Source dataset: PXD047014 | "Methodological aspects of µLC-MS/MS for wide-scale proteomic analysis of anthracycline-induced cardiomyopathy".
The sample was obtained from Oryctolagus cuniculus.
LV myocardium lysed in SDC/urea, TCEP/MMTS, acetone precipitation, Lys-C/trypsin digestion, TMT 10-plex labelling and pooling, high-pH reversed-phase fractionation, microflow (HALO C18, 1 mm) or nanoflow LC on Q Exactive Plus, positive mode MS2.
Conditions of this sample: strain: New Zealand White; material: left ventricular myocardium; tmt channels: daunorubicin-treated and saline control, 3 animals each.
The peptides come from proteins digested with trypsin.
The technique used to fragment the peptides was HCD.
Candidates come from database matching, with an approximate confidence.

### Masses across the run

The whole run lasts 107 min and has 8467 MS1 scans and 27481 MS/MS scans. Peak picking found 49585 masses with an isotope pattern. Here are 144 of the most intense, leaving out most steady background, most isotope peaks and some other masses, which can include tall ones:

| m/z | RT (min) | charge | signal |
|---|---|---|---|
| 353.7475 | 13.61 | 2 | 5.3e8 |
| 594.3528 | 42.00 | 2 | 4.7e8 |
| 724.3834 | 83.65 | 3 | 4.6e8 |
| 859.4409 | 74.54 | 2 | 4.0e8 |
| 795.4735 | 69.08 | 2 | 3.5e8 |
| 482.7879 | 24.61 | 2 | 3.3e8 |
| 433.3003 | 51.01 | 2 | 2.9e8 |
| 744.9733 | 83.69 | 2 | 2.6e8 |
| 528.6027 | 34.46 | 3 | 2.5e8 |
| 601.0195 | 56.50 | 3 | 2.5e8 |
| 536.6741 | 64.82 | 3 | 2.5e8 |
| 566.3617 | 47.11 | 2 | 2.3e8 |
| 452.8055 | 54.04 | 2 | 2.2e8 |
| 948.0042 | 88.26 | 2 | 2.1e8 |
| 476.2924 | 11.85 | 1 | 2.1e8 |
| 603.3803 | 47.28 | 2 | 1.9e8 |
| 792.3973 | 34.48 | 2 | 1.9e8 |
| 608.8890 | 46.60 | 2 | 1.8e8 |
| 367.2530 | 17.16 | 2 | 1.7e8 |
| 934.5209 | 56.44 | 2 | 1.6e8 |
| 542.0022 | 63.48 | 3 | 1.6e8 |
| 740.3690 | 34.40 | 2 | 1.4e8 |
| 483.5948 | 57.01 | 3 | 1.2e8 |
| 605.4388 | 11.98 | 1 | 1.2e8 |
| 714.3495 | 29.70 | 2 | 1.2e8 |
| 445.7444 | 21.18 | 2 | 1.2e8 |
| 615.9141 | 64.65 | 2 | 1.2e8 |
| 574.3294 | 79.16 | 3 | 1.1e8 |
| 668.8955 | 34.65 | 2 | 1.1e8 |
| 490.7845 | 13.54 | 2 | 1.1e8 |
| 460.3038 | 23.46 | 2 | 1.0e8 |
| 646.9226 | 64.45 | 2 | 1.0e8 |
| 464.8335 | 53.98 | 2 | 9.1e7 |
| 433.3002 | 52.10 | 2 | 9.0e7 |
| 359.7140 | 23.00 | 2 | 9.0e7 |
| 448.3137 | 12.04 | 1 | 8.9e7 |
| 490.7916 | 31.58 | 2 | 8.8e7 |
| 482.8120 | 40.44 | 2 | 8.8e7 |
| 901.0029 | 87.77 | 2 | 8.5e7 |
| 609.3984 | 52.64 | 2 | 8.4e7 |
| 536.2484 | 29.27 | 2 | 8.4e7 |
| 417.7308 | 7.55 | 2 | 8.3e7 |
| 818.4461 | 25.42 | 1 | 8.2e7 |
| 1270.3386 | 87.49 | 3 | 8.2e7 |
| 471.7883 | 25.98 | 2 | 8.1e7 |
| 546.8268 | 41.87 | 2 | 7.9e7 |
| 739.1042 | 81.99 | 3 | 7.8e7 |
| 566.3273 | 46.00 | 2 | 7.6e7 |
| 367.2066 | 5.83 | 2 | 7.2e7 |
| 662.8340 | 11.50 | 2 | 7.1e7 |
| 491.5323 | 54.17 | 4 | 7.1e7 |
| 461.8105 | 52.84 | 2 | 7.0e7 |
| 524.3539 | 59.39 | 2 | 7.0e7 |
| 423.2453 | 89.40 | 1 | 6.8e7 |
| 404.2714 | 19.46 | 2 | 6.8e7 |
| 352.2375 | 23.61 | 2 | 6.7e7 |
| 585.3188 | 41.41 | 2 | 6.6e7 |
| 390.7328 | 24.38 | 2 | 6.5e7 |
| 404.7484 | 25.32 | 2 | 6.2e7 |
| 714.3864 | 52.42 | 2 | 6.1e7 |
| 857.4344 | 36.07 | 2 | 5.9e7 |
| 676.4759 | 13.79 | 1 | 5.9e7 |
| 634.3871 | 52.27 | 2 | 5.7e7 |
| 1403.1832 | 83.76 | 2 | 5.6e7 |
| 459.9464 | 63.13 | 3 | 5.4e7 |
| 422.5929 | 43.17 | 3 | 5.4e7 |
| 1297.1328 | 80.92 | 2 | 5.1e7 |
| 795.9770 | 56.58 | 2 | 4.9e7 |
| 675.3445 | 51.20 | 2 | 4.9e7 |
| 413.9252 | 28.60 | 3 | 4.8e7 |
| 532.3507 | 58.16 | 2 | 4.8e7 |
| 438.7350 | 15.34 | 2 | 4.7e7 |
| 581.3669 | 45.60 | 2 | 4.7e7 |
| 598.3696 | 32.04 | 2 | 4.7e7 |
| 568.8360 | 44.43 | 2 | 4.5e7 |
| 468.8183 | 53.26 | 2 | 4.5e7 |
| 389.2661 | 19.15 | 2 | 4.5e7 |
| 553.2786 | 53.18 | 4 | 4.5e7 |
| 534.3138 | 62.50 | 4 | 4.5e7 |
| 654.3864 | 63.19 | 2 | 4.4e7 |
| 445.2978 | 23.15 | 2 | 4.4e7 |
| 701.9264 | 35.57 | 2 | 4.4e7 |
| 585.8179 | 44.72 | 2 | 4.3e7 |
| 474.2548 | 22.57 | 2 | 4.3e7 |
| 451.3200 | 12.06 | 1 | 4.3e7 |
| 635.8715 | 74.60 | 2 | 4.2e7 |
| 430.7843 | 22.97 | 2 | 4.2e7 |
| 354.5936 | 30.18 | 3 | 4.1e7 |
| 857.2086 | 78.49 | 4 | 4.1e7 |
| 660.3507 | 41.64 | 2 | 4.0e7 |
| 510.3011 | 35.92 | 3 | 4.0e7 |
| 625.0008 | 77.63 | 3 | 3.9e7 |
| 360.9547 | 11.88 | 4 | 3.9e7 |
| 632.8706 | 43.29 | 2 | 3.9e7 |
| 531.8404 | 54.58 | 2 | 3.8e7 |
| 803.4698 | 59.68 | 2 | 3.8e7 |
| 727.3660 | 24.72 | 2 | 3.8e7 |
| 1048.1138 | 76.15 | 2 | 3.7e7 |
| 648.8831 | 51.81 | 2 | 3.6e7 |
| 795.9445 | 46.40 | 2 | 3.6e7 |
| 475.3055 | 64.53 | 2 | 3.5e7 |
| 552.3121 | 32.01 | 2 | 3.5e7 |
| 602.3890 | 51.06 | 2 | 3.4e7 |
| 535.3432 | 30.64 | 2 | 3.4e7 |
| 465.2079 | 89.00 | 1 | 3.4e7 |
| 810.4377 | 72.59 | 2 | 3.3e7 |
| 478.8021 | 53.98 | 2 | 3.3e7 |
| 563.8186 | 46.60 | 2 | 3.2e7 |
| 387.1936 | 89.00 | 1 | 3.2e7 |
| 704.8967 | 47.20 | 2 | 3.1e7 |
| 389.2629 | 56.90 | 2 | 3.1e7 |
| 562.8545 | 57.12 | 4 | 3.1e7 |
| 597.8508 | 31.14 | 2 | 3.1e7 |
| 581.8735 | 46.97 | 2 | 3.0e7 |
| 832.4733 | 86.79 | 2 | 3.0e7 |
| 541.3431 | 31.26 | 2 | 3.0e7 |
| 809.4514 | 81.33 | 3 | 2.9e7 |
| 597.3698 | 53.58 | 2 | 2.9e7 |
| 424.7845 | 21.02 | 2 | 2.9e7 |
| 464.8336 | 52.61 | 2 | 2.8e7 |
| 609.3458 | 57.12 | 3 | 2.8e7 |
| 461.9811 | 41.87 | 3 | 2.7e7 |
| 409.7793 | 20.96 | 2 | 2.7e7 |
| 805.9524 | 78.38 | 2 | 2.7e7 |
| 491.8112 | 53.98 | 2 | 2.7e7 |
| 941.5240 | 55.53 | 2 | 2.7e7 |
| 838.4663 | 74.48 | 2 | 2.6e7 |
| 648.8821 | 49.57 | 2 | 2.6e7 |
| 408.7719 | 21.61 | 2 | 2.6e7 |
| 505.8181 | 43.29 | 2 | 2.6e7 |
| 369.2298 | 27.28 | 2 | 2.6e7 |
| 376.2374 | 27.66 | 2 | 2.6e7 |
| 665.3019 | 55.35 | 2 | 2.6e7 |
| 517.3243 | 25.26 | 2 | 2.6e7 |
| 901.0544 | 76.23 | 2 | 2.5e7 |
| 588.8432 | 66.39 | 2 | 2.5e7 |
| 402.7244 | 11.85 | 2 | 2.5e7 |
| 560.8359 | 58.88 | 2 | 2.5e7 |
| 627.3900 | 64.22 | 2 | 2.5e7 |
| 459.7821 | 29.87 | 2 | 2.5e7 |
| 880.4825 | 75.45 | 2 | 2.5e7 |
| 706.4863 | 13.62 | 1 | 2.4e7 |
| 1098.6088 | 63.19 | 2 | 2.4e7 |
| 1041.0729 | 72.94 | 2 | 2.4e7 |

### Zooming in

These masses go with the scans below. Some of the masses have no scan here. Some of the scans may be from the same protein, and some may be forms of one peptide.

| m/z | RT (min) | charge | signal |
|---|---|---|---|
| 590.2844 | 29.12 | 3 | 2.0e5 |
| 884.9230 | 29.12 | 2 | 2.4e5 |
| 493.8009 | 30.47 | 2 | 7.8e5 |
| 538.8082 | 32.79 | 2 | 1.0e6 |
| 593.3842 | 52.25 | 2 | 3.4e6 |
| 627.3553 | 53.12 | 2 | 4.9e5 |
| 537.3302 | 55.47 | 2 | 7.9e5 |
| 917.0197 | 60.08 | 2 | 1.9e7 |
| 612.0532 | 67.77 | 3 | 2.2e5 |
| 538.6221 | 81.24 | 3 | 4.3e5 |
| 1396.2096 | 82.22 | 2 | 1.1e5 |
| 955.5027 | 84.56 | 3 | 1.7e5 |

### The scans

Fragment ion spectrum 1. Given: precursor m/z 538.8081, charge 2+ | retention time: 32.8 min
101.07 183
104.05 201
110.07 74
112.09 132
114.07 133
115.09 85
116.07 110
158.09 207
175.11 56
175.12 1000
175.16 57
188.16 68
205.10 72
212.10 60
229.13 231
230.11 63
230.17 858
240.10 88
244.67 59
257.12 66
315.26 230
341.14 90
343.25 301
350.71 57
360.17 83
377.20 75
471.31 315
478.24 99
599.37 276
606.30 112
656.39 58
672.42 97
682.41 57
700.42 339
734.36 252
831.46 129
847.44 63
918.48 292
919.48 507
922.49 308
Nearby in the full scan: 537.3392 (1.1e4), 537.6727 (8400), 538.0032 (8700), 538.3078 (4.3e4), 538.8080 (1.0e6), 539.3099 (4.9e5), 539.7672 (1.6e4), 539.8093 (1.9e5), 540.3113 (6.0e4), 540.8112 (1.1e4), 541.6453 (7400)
ID: no reliable match

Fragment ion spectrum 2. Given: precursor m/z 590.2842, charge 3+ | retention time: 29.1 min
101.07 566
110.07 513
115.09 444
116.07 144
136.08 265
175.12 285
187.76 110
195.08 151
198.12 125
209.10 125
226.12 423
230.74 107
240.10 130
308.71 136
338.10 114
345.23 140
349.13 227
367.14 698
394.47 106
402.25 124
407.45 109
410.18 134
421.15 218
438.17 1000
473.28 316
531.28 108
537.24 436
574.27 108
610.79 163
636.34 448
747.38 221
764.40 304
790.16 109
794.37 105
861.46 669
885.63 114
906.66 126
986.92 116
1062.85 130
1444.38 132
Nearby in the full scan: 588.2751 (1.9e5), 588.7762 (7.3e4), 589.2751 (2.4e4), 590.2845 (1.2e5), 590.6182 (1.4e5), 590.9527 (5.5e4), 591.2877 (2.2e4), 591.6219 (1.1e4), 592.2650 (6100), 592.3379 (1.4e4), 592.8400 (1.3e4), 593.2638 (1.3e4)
ID: DNHAVQQDPQYQGLR, 99%
Source protein: Serine--tRNA ligase, mitochondrial (SARS2, G1SDU8)
Ion assignments: 175.12 [y1], 345.23 [y3], 473.28 [y4], 636.34 [y5], 764.40 [y6], 861.46 [y7], 367.14 [b3], 438.17 [b4], 537.24 [b5], 747.38 [y6-NH3], 349.13 [b3-H2O], 421.15 [b4-NH3], 410.18 [a4], 198.12 [PQ-CO internal], 209.10 [HA internal], 226.12 [PQ internal], 101.07 [imm Q], 110.07 [imm H], 136.08 [imm Y]

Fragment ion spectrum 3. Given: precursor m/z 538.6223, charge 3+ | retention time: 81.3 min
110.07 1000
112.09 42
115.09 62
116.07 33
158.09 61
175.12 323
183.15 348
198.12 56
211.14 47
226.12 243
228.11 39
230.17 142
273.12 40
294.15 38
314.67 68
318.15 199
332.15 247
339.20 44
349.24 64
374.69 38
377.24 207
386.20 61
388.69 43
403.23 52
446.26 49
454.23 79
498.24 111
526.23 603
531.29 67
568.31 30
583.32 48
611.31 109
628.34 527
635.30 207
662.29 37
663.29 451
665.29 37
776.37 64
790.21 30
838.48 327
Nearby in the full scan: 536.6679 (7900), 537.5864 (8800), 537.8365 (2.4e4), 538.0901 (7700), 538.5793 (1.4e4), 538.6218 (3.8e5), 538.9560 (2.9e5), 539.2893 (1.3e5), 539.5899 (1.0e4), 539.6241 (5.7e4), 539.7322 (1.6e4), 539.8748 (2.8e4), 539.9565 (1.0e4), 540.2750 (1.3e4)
ID: [+229.1629]-FC[+45.9877]HLPIPQLDR, 99%
Source protein: Latent-transforming growth factor beta-binding protein 2 (LTBP2, G1T6Q0)
Ion assignments: 175.12 [y1], 403.23 [y3], 531.29 [y4], 628.34 [y5], 314.67 [y5++], 838.48 [y7], 377.24 [b1], 526.23 [b2], 663.29 [b3], 332.15 [b3++], 776.37 [b4], 388.69 [b4++], 158.09 [y1-NH3], 273.12 [y2-NH3], 386.20 [y3-NH3], 611.31 [y5-NH3], 349.24 [a1], 498.24 [a2], 635.30 [a3], 183.15 [LP-CO internal], 198.12 [PQ-CO internal], 211.14 [LP internal], 226.12 [PQ internal], 339.20 [IPQ internal], 454.23 [PQLD internal], 110.07 [imm H], 112.09 [imm R-NH3], 230.17 [tag ion]

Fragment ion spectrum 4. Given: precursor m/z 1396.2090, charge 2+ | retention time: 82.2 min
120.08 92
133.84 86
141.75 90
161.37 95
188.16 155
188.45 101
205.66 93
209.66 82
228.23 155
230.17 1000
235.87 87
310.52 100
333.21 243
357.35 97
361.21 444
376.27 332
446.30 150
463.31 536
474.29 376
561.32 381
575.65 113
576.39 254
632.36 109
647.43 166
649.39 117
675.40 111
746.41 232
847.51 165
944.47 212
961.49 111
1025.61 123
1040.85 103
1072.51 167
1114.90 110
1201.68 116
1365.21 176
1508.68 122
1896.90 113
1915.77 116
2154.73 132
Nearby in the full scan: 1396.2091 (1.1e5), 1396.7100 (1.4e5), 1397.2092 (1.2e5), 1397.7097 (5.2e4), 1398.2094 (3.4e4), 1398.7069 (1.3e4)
ID: [+229.1629]-MLSANM[+15.9949]DQGFTDFQIEAAISK[+229.1629], 99%
Source protein: Very long-chain specific acyl-CoA dehydrogenase, mitochondrial (ACADVL, G1TLK9)
Ion assignments: 376.27 [y1], 463.31 [y2], 576.39 [y3], 647.43 [y4], 847.51 [y6], 361.21 [b1], 474.29 [b2], 561.32 [b3], 632.36 [b4], 746.41 [b5], 944.47 [b7-CH4SO], 333.21 [a1], 446.30 [a2], 120.08 [imm F], 230.17 [tag ion]

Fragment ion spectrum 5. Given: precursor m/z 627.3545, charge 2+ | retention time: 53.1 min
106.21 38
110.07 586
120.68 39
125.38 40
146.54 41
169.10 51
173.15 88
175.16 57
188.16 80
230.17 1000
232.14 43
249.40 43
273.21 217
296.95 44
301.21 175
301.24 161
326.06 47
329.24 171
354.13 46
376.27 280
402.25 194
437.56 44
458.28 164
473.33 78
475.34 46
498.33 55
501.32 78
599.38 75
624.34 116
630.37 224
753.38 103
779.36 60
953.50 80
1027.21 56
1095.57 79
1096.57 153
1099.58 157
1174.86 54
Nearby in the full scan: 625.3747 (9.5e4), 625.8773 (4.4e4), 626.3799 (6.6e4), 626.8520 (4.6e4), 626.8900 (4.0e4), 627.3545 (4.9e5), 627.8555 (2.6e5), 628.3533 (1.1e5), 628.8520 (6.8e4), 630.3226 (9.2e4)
ID: [+229.1629]-ATVEC[+45.9877]VK[+229.1629], 99%
Source protein: Cold shock domain-containing protein E1 (CSDE1, A0A5F9CBG6)
Ion assignments: 376.27 [y1], 475.34 [y2], 624.34 [y3], 753.38 [y4], 953.50 [y6], 301.21 [b1], 402.25 [b2], 501.32 [b3], 630.37 [b4], 779.36 [b5], 273.21 [a1], 473.33 [a3], 230.17 [tag ion]

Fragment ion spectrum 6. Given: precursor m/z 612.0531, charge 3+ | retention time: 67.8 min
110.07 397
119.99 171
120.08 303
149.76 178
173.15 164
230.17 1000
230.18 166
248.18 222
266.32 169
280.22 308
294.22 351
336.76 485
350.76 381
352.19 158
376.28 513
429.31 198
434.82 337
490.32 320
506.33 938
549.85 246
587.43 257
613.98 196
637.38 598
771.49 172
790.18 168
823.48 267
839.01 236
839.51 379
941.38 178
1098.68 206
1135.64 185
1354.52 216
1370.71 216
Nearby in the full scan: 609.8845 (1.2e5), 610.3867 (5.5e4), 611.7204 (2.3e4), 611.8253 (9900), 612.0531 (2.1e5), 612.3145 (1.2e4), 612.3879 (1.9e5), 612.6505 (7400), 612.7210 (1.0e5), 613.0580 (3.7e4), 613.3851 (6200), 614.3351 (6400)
ID: [+229.1629]-K[+229.1629]LPVDSVFNK[+229.1629], 99%
Source protein: RNA-binding protein 25 (RBM25, G1T617)
Ion assignments: 376.28 [y1], 490.32 [y2], 637.38 [y3], 823.48 [y5], 587.43 [b1], 294.22 [b1++], 350.76 [b2++], 506.33 [b5++], 549.85 [b6++], 120.08 [imm F], 230.17 [tag ion]

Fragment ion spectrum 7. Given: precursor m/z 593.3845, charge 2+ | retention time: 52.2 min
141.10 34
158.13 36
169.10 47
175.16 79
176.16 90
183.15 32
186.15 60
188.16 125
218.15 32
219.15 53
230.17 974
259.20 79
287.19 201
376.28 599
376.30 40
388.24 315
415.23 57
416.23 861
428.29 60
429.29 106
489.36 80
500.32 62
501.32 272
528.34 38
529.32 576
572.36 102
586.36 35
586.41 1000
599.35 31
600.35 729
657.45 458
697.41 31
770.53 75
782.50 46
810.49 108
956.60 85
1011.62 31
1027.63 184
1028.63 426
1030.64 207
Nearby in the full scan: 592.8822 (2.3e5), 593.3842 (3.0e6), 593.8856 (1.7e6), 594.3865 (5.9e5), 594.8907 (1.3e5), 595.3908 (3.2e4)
ID: [+229.1629]-GEIAPLK[+229.1629], 99%
Source protein: Dystrophin (DMD, G1T8Y6)
Ion assignments: 376.28 [y1], 489.36 [y2], 586.41 [y3], 657.45 [y4], 770.53 [y5], 287.19 [b1], 416.23 [b2], 529.32 [b3], 600.35 [b4], 697.41 [b5], 810.49 [b6], 259.20 [a1], 388.24 [a2], 501.32 [a3], 572.36 [a4], 782.50 [a6], 141.10 [AP-CO internal], 169.10 [AP internal], 230.17 [tag ion]

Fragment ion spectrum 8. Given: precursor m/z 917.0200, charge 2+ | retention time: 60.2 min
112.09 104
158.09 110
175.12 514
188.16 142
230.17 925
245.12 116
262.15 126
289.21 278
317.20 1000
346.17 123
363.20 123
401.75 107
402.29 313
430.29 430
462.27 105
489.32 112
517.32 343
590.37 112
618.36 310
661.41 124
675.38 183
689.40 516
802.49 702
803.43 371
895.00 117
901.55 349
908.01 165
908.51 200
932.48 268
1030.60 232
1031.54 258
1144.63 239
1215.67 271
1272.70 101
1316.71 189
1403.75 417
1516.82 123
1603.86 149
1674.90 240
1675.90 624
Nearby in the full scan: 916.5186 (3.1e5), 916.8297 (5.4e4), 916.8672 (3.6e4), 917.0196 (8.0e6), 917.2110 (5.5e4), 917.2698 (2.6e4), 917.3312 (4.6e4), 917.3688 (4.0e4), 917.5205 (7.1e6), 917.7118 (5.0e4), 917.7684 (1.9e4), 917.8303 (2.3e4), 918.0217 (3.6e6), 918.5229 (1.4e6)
ID: [+229.1629]-SISTALVEQGGVVTSR, 99%
Source protein: Very long-chain specific acyl-CoA dehydrogenase, mitochondrial (ACADVL, G1TLK9)
Ion assignments: 175.12 [y1], 262.15 [y2], 363.20 [y3], 462.27 [y4], 675.38 [y7], 803.43 [y8], 932.48 [y9], 1144.63 [y11], 1316.71 [y13], 1403.75 [y14], 1516.82 [y15], 317.20 [b1], 430.29 [b2], 517.32 [b3], 618.36 [b4], 689.40 [b5], 802.49 [b6], 901.55 [b7], 1030.60 [b8], 1215.67 [b10], 1272.70 [b11], 158.09 [y1-NH3], 245.12 [y2-NH3], 346.17 [y3-NH3], 289.21 [a1], 402.29 [a2], 489.32 [a3], 590.37 [a4], 661.41 [a5], 908.01 [precursor-H2O++], 908.51 [precursor-NH3++], 112.09 [imm R-NH3], 230.17 [tag ion]

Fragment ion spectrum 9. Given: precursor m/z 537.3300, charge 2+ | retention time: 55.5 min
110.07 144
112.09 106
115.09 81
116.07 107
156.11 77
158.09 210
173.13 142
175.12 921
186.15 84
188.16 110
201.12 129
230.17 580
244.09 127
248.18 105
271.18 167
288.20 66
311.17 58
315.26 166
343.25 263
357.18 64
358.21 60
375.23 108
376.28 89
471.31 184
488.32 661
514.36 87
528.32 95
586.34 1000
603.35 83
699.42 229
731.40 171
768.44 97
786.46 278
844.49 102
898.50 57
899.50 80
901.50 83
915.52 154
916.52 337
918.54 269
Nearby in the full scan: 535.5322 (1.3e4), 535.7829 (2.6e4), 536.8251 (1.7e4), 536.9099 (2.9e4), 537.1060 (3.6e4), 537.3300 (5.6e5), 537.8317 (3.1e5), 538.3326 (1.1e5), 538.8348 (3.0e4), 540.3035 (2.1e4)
ID: [+229.1629]-LQDISLR, 50% or [+229.1629]-LQDLSLR, 50%
Mass alone cannot separate the I and L versions.
Source protein: Tubulin-specific chaperone E (TBCE, G1TDT3)
Ion assignments under the best match: 175.12 [y1], 288.20 [y2], 375.23 [y3], 488.32 [y4], 603.35 [y5], 731.40 [y6], 343.25 [b1], 471.31 [b2], 586.34 [b3], 699.42 [b4], 786.46 [b5], 158.09 [y1-NH3], 271.18 [y2-NH3], 358.21 [y3-NH3], 768.44 [b5-H2O], 315.26 [a1], 528.32 [precursor-H2O++], 173.13 [IS-CO internal], 201.12 [IS internal], 244.09 [QD internal], 357.18 [QDI internal], 112.09 [imm R-NH3], 230.17 [tag ion]

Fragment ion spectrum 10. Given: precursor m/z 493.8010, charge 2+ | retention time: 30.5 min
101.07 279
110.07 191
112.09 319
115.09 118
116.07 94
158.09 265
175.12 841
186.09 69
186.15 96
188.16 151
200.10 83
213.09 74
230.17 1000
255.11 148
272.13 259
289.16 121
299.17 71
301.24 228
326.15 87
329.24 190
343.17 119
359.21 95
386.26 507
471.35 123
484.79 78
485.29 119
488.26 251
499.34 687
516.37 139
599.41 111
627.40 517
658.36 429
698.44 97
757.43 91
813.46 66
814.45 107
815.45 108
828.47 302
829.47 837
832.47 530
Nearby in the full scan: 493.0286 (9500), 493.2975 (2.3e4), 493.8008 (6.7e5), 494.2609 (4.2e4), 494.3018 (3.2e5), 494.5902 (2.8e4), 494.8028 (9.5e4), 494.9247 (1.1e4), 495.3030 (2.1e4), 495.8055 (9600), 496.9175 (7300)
ID: [+229.1629]-VGLQANR, 98%
Source protein: Mitochondrial 2-oxodicarboxylate carrier (SLC25A21, A0A5F9DHH3)
Ion assignments: 175.12 [y1], 289.16 [y2], 488.26 [y4], 658.36 [y6], 329.24 [b1], 386.26 [b2], 499.34 [b3], 627.40 [b4], 698.44 [b5], 158.09 [y1-NH3], 272.13 [y2-NH3], 343.17 [y3-NH3], 301.24 [a1], 471.35 [a3], 599.41 [a4], 484.79 [precursor-H2O++], 485.29 [precursor-NH3++], 186.09 [AN internal], 200.10 [QA internal], 299.17 [GLQ internal], 101.07 [imm Q], 112.09 [imm R-NH3], 230.17 [tag ion]

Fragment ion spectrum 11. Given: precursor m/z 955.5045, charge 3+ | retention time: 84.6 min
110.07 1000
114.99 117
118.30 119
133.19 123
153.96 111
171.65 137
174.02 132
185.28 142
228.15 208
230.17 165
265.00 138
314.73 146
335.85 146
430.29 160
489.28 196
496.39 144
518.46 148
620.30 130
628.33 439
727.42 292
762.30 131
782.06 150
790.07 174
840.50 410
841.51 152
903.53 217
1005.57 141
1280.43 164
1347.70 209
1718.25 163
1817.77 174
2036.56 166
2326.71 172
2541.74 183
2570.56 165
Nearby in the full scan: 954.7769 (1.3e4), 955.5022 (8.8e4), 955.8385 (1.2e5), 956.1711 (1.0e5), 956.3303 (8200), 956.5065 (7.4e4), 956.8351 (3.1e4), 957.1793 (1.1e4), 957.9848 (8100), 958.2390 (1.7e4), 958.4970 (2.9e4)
ID: [+229.1629]-VTPEALHYDYVDVETLTSIVSAGR, 90%
Source protein: Actin filament-associated protein 1-like 1 (AFAP1L1, G1TAY1)
Ion assignments: 489.28 [y5], 903.53 [y9], 1347.70 [y13], 430.29 [b2], 727.42 [b5], 840.50 [b6], 628.33 [b9++], 110.07 [imm H], 230.17 [tag ion]

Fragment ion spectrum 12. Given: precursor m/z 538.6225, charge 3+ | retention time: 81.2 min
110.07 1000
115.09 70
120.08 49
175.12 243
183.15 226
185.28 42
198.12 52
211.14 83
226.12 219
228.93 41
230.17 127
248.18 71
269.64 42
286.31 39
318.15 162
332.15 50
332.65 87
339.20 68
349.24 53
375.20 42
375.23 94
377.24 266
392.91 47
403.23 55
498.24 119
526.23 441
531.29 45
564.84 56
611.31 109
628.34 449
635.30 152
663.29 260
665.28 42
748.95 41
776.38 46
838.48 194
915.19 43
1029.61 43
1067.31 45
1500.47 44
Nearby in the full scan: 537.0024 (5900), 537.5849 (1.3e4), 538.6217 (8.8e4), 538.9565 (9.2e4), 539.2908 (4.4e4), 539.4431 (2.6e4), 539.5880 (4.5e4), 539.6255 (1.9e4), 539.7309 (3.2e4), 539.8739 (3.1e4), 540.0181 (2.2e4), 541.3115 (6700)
Same precursor as scan 3 and at about the same time. Shared peaks include scan 3's b3, b3++, b4, y1, y3, y4, y5 and y7.
ID: [+229.1629]-FC[+45.9877]HLPIPQLDR, 99%
Source protein: Latent-transforming growth factor beta-binding protein 2 (LTBP2, G1T6Q0)
Ion assignments: 175.12 [y1], 403.23 [y3], 531.29 [y4], 628.34 [y5], 838.48 [y7], 377.24 [b1], 526.23 [b2], 663.29 [b3], 332.15 [b3++], 776.38 [b4], 611.31 [y5-NH3], 349.24 [a1], 498.24 [a2], 635.30 [a3], 183.15 [LP-CO internal], 198.12 [PQ-CO internal], 211.14 [LP internal], 226.12 [PQ internal], 339.20 [IPQ internal], 110.07 [imm H], 120.08 [imm F], 230.17 [tag ion]

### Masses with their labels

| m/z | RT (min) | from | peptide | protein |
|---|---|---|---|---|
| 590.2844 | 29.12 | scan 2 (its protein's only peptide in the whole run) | DNHAVQQDPQYQGLR | SARS2 (rests on one peptide) |
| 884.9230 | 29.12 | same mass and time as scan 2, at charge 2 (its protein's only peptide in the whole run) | DNHAVQQDPQYQGLR | SARS2 (rests on one peptide) |
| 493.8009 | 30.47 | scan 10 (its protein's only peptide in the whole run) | [+229.1629]-VGLQANR | SLC25A21 (rests on one peptide) |
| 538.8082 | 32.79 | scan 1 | unassigned | - |
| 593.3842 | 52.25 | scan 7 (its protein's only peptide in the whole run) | [+229.1629]-GEIAPLK[+229.1629] | DMD (rests on one peptide) |
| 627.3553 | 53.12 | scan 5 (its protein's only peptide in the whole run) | [+229.1629]-ATVEC[+45.9877]VK[+229.1629] | CSDE1 (rests on one peptide) |
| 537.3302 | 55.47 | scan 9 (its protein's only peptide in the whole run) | [+229.1629]-LQDISLR (I or L uncertain) | TBCE (rests on one peptide) |
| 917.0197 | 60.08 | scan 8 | [+229.1629]-SISTALVEQGGVVTSR | ACADVL |
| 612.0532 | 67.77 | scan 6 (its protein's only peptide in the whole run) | [+229.1629]-K[+229.1629]LPVDSVFNK[+229.1629] | RBM25 (rests on one peptide) |
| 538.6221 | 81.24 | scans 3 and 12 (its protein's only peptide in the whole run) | [+229.1629]-FC[+45.9877]HLPIPQLDR | LTBP2 (rests on one peptide) |
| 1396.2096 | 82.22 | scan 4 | [+229.1629]-MLSANM[+15.9949]DQGFTDFQIEAAISK[+229.1629] | ACADVL |
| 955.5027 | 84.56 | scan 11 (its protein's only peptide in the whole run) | [+229.1629]-VTPEALHYDYVDVETLTSIVSAGR | AFAP1L1 (rests on one peptide) |

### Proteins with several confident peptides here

- Scans 4 and 8: 2 peptides of Very long-chain specific acyl-CoA dehydrogenase, mitochondrial (ACADVL, G1TLK9). These scans cover residues 398-418 and 635-650 of its 654 residues.